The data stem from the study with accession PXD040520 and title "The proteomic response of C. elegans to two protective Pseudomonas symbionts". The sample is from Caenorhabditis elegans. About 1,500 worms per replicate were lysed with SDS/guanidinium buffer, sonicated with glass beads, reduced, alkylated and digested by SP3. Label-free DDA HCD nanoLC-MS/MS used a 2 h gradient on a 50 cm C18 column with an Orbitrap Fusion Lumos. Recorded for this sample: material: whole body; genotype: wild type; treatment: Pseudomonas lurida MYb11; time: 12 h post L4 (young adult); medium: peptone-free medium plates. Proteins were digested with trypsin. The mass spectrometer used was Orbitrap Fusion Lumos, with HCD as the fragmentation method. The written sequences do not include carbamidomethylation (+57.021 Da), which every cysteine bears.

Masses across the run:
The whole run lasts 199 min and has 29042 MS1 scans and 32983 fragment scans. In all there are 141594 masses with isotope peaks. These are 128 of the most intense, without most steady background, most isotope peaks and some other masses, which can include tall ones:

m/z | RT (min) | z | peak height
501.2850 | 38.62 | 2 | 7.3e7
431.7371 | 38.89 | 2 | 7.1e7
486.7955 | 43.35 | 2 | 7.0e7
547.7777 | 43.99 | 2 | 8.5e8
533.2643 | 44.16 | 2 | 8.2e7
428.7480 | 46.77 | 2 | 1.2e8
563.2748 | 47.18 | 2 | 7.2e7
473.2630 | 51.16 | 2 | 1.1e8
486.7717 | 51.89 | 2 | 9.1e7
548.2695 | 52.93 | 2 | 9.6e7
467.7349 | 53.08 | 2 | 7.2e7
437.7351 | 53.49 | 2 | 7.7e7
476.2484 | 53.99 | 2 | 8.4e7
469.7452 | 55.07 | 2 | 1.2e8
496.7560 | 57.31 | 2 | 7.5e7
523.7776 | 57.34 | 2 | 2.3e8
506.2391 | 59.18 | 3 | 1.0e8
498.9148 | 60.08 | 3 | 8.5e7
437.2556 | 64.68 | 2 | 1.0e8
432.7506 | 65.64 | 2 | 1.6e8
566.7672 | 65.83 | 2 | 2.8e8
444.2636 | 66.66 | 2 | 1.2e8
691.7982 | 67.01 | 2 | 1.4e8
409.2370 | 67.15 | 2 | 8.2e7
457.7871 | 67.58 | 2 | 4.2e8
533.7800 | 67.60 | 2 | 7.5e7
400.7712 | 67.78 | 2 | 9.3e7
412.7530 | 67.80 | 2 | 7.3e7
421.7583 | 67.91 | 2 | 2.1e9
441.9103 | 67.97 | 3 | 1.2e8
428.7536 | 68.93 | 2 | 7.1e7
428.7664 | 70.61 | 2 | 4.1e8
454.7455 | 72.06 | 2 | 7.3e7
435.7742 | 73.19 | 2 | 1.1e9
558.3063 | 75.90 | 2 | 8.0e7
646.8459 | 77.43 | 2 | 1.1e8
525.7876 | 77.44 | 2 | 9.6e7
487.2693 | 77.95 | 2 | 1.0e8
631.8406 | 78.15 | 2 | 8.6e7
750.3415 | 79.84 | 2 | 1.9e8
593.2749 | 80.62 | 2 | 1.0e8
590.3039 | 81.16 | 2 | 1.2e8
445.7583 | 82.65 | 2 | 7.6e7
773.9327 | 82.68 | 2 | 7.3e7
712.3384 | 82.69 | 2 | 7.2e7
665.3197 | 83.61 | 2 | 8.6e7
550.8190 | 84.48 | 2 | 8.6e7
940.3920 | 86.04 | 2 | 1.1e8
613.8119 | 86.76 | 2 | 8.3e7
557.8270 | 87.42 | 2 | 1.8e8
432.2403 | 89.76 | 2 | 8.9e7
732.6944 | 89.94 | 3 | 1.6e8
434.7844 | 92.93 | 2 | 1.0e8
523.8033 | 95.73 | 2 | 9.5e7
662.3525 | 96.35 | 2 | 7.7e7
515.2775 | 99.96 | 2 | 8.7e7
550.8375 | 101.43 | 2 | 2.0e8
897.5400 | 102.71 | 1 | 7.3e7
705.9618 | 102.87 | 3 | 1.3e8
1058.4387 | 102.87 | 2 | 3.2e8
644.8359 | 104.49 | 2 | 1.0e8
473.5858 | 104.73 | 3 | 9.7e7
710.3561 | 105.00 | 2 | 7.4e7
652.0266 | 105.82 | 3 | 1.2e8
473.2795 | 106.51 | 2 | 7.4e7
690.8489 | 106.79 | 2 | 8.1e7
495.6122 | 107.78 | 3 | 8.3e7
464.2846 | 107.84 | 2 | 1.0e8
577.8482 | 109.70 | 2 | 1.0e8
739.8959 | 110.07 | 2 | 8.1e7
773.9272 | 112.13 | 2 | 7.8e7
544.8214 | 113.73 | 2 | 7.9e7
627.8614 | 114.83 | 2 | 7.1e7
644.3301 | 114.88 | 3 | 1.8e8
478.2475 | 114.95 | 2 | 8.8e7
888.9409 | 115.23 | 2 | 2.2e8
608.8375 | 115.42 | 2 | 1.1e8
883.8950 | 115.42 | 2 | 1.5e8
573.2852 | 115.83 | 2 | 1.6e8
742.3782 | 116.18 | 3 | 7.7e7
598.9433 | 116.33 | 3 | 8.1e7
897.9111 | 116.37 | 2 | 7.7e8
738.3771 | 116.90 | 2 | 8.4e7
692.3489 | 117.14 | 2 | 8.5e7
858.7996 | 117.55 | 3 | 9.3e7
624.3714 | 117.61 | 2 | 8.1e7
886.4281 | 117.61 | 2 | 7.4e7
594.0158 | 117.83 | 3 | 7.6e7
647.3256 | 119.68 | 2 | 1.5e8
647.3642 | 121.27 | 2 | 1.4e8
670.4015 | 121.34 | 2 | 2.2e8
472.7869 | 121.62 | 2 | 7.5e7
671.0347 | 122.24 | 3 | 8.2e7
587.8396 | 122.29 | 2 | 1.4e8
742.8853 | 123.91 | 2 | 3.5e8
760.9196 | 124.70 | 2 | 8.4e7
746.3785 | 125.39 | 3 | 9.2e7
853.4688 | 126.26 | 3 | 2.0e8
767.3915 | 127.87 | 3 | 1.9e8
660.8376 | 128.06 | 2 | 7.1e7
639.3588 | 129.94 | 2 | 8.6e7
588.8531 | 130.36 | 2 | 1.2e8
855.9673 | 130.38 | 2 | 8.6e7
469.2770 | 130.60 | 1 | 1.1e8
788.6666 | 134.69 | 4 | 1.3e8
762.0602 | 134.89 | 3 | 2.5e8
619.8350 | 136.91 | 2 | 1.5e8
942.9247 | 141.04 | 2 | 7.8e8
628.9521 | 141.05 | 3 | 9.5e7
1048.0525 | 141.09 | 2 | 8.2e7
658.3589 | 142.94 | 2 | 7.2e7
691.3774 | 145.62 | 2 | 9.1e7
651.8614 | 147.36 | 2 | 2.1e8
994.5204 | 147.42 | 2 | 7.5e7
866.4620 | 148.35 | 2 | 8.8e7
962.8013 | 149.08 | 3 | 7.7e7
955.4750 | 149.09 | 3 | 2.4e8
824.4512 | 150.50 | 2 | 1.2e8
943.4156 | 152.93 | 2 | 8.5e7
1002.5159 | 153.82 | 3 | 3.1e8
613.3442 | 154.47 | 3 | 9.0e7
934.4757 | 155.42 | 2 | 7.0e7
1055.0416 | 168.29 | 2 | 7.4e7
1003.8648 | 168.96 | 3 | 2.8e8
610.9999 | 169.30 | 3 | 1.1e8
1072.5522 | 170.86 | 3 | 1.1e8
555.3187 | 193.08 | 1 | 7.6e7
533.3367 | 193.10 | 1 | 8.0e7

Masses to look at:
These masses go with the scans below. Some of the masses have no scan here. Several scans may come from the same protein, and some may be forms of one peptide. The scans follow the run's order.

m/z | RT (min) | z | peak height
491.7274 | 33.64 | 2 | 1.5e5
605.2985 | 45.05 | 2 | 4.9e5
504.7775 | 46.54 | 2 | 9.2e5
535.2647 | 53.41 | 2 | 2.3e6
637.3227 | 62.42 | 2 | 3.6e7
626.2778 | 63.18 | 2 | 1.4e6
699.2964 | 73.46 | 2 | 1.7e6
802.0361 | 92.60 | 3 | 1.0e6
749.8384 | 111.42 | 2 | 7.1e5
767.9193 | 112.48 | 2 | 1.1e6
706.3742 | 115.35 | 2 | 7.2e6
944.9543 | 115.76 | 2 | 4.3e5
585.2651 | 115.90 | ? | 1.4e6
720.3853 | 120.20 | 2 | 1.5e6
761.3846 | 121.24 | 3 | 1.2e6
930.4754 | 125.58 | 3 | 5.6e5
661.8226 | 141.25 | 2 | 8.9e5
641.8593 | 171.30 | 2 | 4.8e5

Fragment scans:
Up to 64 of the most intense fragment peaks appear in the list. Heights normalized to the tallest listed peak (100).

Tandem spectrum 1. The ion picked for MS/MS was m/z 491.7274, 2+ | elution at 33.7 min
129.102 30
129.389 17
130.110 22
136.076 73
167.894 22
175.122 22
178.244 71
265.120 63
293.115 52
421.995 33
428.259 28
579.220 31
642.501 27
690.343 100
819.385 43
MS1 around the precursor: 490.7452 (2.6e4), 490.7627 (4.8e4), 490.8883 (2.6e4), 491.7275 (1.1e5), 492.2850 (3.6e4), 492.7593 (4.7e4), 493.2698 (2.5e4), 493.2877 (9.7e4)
Sequences that fit:
#1 YEEAEVSR (70%)
From: Major facilitator superfamily (MFS) profile domain-containing protein (C46C2.2, Q18655), if the peptide is right
Ions assigned:
ion	m/z
Imm-Y	136.076
y1	175.122
a2	265.120
b2	293.115
y6	690.343
y7	819.385

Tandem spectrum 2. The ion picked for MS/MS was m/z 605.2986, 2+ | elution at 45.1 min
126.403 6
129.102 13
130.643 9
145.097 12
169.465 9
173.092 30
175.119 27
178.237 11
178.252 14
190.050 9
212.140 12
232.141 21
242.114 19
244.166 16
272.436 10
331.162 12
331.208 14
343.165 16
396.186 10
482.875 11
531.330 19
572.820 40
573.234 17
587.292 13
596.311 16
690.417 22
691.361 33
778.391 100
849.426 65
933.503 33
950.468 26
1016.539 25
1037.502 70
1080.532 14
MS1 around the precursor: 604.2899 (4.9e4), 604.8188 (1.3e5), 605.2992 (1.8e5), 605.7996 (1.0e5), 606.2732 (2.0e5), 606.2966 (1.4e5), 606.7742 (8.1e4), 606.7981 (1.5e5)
Sequences that fit:
#1 ATSTASCSIVGR (99%)
From: Major facilitator superfamily (MFS) profile domain-containing protein (C46C2.2, Q18655)
Ions assigned:
ion	m/z
a2	145.097
b2	173.092
y1	175.119
y2	232.141
b3-18	242.114
y3	331.208
b4-18	343.165
y5	531.330
y6	691.361
y7	778.391
y8	849.426
y9	950.468
y10	1037.502

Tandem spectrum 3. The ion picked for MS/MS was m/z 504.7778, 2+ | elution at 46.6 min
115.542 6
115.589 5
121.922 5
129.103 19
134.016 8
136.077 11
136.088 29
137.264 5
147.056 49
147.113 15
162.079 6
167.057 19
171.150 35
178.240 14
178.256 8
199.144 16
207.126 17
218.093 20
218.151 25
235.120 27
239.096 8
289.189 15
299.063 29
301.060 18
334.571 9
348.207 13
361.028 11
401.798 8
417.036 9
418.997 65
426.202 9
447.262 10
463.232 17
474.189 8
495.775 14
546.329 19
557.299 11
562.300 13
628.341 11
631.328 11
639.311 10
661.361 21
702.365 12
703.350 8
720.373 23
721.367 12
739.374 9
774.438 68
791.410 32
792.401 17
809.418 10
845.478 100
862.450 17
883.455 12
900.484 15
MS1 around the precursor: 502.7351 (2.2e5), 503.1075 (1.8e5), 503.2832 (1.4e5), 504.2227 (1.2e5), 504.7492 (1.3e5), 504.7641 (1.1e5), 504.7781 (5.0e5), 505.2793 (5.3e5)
Sequences that fit:
#1 (+26)-HAIDVSAAAK (70%)
From: Large ribosomal subunit protein eL28 (rpl-28, Q21930), if the peptide is right
Ions assigned:
ion	m/z
y1-18	129.103
a1	136.088
y1	147.113
a2	207.126
y2	218.151
b2	235.120
y3	289.189
b3	348.207
y5	447.262
b4	463.232
precursor-18^2	495.775
y6	546.329
b5	562.300
b6-18	631.328
y7	661.361
b7-18	702.365
b7	720.373
y8	774.438
b8	791.410
y9	845.478
b9	862.450

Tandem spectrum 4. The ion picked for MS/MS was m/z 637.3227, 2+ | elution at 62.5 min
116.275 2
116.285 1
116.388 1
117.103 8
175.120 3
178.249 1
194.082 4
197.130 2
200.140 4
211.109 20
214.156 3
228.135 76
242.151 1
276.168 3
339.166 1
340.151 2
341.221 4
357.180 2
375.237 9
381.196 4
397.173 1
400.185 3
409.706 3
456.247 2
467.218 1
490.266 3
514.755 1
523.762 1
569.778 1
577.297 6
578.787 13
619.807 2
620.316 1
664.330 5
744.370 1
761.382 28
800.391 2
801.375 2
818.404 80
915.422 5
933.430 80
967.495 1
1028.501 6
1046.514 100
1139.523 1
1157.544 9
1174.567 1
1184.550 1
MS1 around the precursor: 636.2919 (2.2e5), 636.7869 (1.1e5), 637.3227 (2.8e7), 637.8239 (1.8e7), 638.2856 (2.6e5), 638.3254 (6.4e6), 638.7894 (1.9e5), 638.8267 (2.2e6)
Sequences that fit:
#1 VQIDGPSSDVTR (99%)
From: Large ribosomal subunit protein eL14 (rpl-14, Q9XVE9)
Ions assigned:
ion	m/z
y1	175.120
a2	200.140
b2-17	211.109
internal-QI-28	214.156
b2	228.135
internal-QI	242.151
y2	276.168
b3	341.221
internal-QID	357.180
y3	375.237
y7^2	381.196
y8^2	409.706
b4	456.247
y9^2	467.218
y4	490.266
y10-18^2	514.755
y10^2	523.762
y5	577.297
y11-18^2	578.787
y6	664.330
y7	761.382
y8-18	800.391
y8-17	801.375
y8	818.404
y9-18	915.422
y9	933.430
y10-18	1028.501
y10	1046.514
y11-17	1157.544
y11	1174.567

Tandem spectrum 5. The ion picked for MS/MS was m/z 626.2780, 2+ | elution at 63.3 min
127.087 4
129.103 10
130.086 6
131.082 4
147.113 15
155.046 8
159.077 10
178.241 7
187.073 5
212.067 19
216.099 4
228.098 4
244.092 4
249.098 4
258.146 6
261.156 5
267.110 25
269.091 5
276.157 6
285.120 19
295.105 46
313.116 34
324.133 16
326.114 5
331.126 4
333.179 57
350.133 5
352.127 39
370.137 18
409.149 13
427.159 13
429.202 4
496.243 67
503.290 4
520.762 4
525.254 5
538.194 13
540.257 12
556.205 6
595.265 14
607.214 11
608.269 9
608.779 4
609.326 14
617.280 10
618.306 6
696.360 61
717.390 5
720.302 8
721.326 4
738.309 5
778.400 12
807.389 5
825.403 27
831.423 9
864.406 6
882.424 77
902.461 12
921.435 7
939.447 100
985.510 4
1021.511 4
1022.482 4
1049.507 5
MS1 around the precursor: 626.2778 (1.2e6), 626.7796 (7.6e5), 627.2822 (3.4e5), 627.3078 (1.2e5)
Sequences that fit:
#1 GN(-nh3)GTGGESIYGEK (70%)
From: Peptidyl-prolyl cis-trans isomerase 3 (cyn-3, P52011) (or a close relative), if the peptide is right
Ions assigned:
ion	m/z
y1-18	129.103
y1-17	130.086
internal-GT-28	131.082
y1	147.113
b2	155.046
internal-GT	159.077
internal-GE	187.073
b3	212.067
internal-GTG	216.099
y2-18	258.146
y2	276.157
a4	285.120
b4-18	295.105
b4	313.116
internal-GGES	331.126
y3	333.179
b5-18	352.127
b5	370.137
b6-18	409.149
b6	427.159
y4	496.243
b7-18	538.194
y11-18^2	540.257
b7	556.205
y5	609.326
precursor-18^2	617.280
y6	696.360
b9-18	738.309
y7-18	807.389
y7	825.403
y8-18	864.406
y8	882.424
y9-18	921.435
y9	939.447
y10-18	1022.482

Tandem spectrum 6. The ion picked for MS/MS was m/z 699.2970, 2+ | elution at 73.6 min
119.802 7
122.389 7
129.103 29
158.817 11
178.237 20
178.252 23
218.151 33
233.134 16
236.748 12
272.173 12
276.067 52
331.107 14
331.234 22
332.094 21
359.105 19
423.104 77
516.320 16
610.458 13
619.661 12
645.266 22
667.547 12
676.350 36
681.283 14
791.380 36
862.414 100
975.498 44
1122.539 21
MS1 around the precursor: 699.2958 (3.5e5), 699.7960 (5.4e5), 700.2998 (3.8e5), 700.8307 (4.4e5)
Sequences that fit:
#1 DCM(ox)IADCGQLKA (99%)
From: Peptidyl-prolyl cis-trans isomerase 3 (cyn-3, P52011)
Ions assigned:
ion	m/z
y2	218.151
b2	276.067
y3	331.234
b3-64	359.105
b3	423.104
y5	516.320
y6	676.350
y7	791.380
y8	862.414
y9	975.498
y10	1122.539

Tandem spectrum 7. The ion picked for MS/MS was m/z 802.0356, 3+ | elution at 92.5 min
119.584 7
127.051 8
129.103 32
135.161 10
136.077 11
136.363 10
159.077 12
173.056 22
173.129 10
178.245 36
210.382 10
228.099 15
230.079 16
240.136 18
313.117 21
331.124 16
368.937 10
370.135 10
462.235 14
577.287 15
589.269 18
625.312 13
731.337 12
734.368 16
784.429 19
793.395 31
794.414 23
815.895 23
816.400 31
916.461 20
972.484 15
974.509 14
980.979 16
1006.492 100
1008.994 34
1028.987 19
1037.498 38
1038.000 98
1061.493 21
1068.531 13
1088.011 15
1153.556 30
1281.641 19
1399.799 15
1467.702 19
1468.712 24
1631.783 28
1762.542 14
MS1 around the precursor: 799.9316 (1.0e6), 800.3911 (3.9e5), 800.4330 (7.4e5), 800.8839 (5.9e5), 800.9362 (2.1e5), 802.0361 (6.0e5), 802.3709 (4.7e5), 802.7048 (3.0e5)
Sequences that fit:
#1 GN(deam)GTGGESIYGEKFPDENFKEK (85%)
From: Peptidyl-prolyl cis-trans isomerase 3 (cyn-3, P52011) (or a close relative)
Ions assigned:
ion	m/z
y1-18	129.103
Imm-Y	136.077
internal-GT	159.077
b2	173.056
b3	230.079
b4-18	313.117
b4	331.124
b5-18	370.135
internal-GEKF	462.235
y9^2	577.287
internal-PDENFK	731.337
y12^2	734.368
y6	794.414
y13^2	815.895
y13^2 isotope	816.400
y8	1006.492
y17^2	1008.994
y18-17^2	1028.987
y18^2	1037.498
y19^2	1088.011
y9	1153.556
y10	1281.641
y12	1467.702
y12 isotope	1468.712

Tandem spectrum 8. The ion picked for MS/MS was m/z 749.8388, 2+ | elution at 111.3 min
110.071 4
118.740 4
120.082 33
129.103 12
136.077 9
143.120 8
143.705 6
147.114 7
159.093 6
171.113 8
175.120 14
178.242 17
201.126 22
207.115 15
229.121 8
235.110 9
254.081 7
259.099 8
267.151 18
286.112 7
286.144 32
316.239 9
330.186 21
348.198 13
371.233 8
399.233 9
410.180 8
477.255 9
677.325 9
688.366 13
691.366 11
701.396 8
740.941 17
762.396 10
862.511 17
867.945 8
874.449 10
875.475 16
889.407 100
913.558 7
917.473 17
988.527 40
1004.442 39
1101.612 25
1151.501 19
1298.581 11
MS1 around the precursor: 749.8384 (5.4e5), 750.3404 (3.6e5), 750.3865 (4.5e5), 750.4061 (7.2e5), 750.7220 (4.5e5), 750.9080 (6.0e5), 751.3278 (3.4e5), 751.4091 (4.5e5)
Sequences that fit:
#1 LSFFDPDSNEEAK (90%)
From: Endoplasmic reticulum resident protein 44.2 (erp-44.2, Q17688)
Ions assigned:
ion	m/z
Imm-F	120.082
y1-18	129.103
y1	147.114
b2	201.126
b3-18	330.186
b3	348.198
internal-FFD	410.180
b4-18	477.255
y6	677.325
y8	889.407
y9	1004.442
y10	1151.501
y11	1298.581

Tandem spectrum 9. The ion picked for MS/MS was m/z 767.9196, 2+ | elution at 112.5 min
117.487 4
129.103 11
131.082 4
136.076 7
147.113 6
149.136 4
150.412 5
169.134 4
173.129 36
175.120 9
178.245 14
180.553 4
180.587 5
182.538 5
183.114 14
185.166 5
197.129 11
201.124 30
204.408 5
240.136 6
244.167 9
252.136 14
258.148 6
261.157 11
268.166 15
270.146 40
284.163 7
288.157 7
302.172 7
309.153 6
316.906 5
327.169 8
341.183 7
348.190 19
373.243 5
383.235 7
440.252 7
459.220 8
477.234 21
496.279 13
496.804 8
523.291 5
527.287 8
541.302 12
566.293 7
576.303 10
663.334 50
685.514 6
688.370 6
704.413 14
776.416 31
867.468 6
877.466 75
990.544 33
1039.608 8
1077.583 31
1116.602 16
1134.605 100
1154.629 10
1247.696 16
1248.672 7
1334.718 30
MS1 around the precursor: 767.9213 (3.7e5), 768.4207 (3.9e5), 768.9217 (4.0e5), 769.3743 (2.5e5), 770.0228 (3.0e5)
Sequences that fit:
#1 VTSLGSLTISVESGGK (99%)
From: CUB_2 domain-containing protein (CELE_K11H12.4, P91369)
Ions assigned:
ion	m/z
y1-18	129.103
y1	147.113
a2	173.129
b2-18	183.114
b2	201.124
internal-SLG-18	240.136
internal-SLG	258.148
y3	261.157
b3-18	270.146
internal-TSL-18	284.163
b3	288.157
internal-TSL	302.172
y4	348.190
b4-18	383.235
b5-18	440.252
y5-18	459.220
y5	477.234
b6-18	527.287
y6	576.303
y7	663.334
y8	776.416
y9	877.466
y10	990.544
y11	1077.583
y12-18	1116.602
y12	1134.605
y13	1247.696
y14	1334.718

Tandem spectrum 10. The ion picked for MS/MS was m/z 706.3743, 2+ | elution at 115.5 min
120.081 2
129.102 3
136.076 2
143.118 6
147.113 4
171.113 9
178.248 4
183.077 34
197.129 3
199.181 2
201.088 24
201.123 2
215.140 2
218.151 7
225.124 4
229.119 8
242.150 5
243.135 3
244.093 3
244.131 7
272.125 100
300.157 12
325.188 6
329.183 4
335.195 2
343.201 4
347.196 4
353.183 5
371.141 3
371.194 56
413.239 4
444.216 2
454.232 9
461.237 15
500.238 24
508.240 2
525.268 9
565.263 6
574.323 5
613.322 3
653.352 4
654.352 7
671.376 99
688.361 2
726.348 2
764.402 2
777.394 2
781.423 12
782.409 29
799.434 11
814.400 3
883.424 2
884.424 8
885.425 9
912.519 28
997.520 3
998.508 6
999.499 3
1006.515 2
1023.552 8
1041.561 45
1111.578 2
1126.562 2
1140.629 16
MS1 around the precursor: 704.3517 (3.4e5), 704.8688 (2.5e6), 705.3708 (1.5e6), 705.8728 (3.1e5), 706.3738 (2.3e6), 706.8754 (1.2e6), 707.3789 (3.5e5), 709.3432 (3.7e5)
Sequences that fit:
#1 (ac)-SAAVELQPLNEAK (99%)
From: Equilibrative nucleoside transporter 3 (ent-2, Q93871)
Ions assigned:
ion	m/z
y1-18	129.102
y1	147.113
b2-18	183.077
b2	201.088
y2-17	201.123
internal-EL-28	215.140
y2	218.151
internal-EL-18	225.124
internal-VE	229.119
internal-LQ	242.150
internal-EL	243.135
internal-NE	244.093
a3	244.131
b3	272.125
internal-PLN	325.188
y3-18	329.183
a4	343.201
y3	347.196
b4-18	353.183
b4	371.194
y4-17	444.216
internal-PLNE	454.232
y4	461.237
b5	500.238
internal-PLNEA	525.268
y5	574.323
b6	613.322
y6-17	654.352
y6	671.376
y7-18	781.423
y7-17	782.409
y7	799.434
y8	912.519
y9-18	1023.552
y9	1041.561
y10	1140.629
Likely interfering peptide: GLELIASENFTSK, 2+, precursor 704.87. Ions: b2 171.113, b3 300.157, y3 335.195, b4 413.239, y8 883.424

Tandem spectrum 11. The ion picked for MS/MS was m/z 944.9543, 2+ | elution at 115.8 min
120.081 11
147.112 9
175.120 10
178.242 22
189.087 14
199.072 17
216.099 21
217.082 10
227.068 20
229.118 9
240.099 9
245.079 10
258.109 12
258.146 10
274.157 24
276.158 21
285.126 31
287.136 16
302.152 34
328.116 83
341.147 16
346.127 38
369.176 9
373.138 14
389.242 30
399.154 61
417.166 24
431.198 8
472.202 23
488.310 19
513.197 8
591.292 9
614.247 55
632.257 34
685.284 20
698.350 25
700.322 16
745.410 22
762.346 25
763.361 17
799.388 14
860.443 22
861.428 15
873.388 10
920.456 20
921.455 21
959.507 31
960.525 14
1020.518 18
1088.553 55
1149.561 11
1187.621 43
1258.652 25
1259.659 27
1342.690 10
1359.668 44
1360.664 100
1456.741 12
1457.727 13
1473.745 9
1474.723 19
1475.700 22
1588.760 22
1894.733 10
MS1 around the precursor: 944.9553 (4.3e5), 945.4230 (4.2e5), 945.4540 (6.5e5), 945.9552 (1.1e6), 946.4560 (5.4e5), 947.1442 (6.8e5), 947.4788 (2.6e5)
Sequences that fit: no confident match

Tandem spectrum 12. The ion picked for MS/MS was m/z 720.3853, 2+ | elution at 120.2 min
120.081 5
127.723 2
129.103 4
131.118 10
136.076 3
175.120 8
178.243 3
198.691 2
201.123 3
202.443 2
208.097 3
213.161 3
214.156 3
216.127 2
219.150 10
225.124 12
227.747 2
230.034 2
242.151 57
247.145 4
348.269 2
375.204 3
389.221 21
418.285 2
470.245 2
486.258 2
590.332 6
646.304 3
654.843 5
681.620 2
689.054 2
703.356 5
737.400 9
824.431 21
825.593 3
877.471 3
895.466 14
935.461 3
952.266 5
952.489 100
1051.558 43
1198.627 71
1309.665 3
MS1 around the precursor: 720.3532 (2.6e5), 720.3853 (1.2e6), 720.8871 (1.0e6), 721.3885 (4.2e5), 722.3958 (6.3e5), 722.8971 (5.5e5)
Sequences that fit:
#1 LQFVGASFSNTLR (99%)
From: CUB_2 domain-containing protein (CELE_K11H12.4, P91369)
Ions assigned:
ion	m/z
Imm-F	120.081
y1	175.120
a2	214.156
internal-FV-28	219.150
b2-17	225.124
b2	242.151
internal-FV	247.145
internal-QFV	375.204
b3	389.221
y5	590.332
y12-18^2	654.843
y6	737.400
y7	824.431
y8	895.466
y9-17	935.461
y9	952.489
y10	1051.558
y11	1198.627
y12-17	1309.665

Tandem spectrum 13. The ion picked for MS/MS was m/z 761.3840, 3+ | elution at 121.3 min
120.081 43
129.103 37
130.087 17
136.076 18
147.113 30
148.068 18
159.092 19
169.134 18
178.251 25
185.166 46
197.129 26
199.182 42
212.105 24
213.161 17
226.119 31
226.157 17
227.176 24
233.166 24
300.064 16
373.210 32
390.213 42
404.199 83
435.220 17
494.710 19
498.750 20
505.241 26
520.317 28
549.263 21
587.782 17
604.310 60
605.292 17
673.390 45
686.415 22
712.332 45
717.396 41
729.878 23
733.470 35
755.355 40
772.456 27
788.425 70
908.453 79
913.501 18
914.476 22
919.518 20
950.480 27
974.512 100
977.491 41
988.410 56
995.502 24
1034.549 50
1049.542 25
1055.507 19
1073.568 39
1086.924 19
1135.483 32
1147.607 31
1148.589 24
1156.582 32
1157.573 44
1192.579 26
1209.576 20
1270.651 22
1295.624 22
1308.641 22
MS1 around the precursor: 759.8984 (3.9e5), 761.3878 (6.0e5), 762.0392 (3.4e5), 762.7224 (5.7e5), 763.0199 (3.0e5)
Sequences that fit:
#1 VFHQENPQASAVWAIVDSQR (90%)
From: Endoplasmic reticulum resident protein 44.2 (erp-44.2, Q17688)
Ions assigned:
ion	m/z
Imm-F	120.081
Imm-W	159.092
y3	390.213
y4	505.241
y5	604.310
b11^2	605.292
y6	717.396
b6	755.355
y7	788.425
y8	974.512
b11	1209.576
b12	1308.641

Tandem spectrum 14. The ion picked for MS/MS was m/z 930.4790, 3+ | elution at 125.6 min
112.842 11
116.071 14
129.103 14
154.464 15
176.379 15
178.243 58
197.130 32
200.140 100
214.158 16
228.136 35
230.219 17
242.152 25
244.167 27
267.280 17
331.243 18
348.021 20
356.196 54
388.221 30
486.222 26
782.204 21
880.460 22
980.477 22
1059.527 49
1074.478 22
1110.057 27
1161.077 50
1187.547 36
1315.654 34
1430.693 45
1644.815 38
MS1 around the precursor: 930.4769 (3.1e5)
Sequences that fit:
#1 NIQLTTGTTTITLDKLNDLNDDGSPK selected as M+1 (90%)
From: CUB_2 domain-containing protein (CELE_K11H12.4, P91369)
Ions assigned:
ion	m/z
y1-18	129.103
a2	200.140
internal-IQ-28	214.158
b2	228.136
internal-IQ	242.152
y2	244.167
b3	356.196
y4	388.221
y5-17	486.222
y20^2	1059.527
y10	1074.478
y21^2	1110.057
y11	1187.547
y12	1315.654
y13	1430.693
y15	1644.815

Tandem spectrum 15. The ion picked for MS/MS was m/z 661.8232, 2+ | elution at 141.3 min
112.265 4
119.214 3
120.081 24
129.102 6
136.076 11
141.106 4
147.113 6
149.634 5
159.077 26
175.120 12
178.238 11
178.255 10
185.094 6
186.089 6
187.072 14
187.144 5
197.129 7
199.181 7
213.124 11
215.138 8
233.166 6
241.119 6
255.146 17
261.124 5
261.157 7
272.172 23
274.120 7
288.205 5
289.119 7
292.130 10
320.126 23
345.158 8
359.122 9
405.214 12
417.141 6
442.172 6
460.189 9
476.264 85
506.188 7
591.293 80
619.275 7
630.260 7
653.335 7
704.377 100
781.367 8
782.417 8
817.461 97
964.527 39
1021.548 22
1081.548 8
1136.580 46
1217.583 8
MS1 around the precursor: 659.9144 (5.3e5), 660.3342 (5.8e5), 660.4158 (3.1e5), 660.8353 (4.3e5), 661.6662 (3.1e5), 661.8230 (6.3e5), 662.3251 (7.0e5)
Sequences that fit:
#1 DAN(deam)GFLIDGFPR (99%)
From: UMP-CMP kinase 1 (C29F7.3, O17622)
Ions assigned:
ion	m/z
Imm-F	120.081
a2	159.077
y1	175.120
b2	187.072
y2-17	255.146
y2	272.172
internal-N(deam)GF	320.126
b4	359.122
y4	476.264
b5	506.188
y5	591.293
b6	619.275
y6	704.377
y7	817.461
y8	964.527
y9	1021.548
y10	1136.580

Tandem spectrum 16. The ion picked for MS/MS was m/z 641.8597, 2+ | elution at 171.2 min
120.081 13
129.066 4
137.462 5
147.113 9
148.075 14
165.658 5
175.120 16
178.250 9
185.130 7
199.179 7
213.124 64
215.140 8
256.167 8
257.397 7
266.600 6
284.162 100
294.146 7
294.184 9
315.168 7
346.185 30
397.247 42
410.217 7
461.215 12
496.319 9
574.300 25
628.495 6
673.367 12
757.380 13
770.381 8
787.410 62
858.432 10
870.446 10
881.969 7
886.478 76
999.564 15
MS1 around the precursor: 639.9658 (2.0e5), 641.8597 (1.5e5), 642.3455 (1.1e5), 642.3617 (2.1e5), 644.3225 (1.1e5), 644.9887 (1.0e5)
Sequences that fit:
#1 (fo)-LAAIVNVIDGNR (90%)
From: Large ribosomal subunit protein eL14 (rpl-14, Q9XVE9)
Ions assigned:
ion	m/z
y1	175.120
a2	185.130
b2	213.124
a3	256.167
b3	284.162
y3	346.185
b4	397.247
y4	461.215
b5	496.319
y5	574.300
y6	673.367
y7-17	770.381
y7	787.410
y8	886.478
y9	999.564

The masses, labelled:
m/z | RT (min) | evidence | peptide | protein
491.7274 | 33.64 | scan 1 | YEEAEVSR (uncertain) | C46C2.2, if the peptide is right
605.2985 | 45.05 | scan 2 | ATSTASCSIVGR | C46C2.2
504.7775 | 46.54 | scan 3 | (+26)-HAIDVSAAAK (uncertain) | rpl-28, if the peptide is right
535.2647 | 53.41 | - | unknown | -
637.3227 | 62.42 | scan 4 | VQIDGPSSDVTR | rpl-14
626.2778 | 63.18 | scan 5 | GN(-nh3)GTGGESIYGEK (uncertain) | cyn-3 (or a close relative), if the peptide is right
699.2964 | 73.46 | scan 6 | DCM(ox)IADCGQLKA | cyn-3
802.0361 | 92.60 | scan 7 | GN(deam)GTGGESIYGEKFPDENFKEK | cyn-3 (or a close relative)
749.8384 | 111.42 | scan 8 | LSFFDPDSNEEAK | erp-44.2
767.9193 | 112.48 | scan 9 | VTSLGSLTISVESGGK | CUB_2 domain-containing protein (P91369)
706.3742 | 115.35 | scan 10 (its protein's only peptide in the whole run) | (ac)-SAAVELQPLNEAK | ent-2 (rests on one peptide)
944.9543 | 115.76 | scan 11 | unknown | -
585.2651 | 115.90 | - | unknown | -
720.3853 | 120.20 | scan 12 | LQFVGASFSNTLR | CUB_2 domain-containing protein (P91369)
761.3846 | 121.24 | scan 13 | VFHQENPQASAVWAIVDSQR | erp-44.2
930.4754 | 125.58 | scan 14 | NIQLTTGTTTITLDKLNDLNDDGSPK selected as M+1 | CUB_2 domain-containing protein (P91369)
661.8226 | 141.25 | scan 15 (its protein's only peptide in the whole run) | DAN(deam)GFLIDGFPR | C29F7.3 (rests on one peptide)
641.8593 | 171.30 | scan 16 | (fo)-LAAIVNVIDGNR | rpl-14

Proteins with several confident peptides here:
- Scans 4 and 16: 2 peptides of Large ribosomal subunit protein eL14 (rpl-14, Q9XVE9). These scans cover residues 24-47 of its 135 residues.
- Scans 6 and 7: 2 peptides of Peptidyl-prolyl cis-trans isomerase 3 (cyn-3, P52011). These scans cover residues 77-98 and 162-173 of its 173 residues. 1 of the peptides could also come from a close relative. Scan 5 may belong here too.
- Scans 8 and 13: 2 peptides of Endoplasmic reticulum resident protein 44.2 (erp-44.2, Q17688). These scans cover residues 70-89 and 202-214 of its 413 residues.
- Scans 9, 12 and 14: 3 peptides of CUB_2 domain-containing protein (CELE_K11H12.4, P91369). These scans cover residues 28-43, 57-82 and 298-310 of its 407 residues.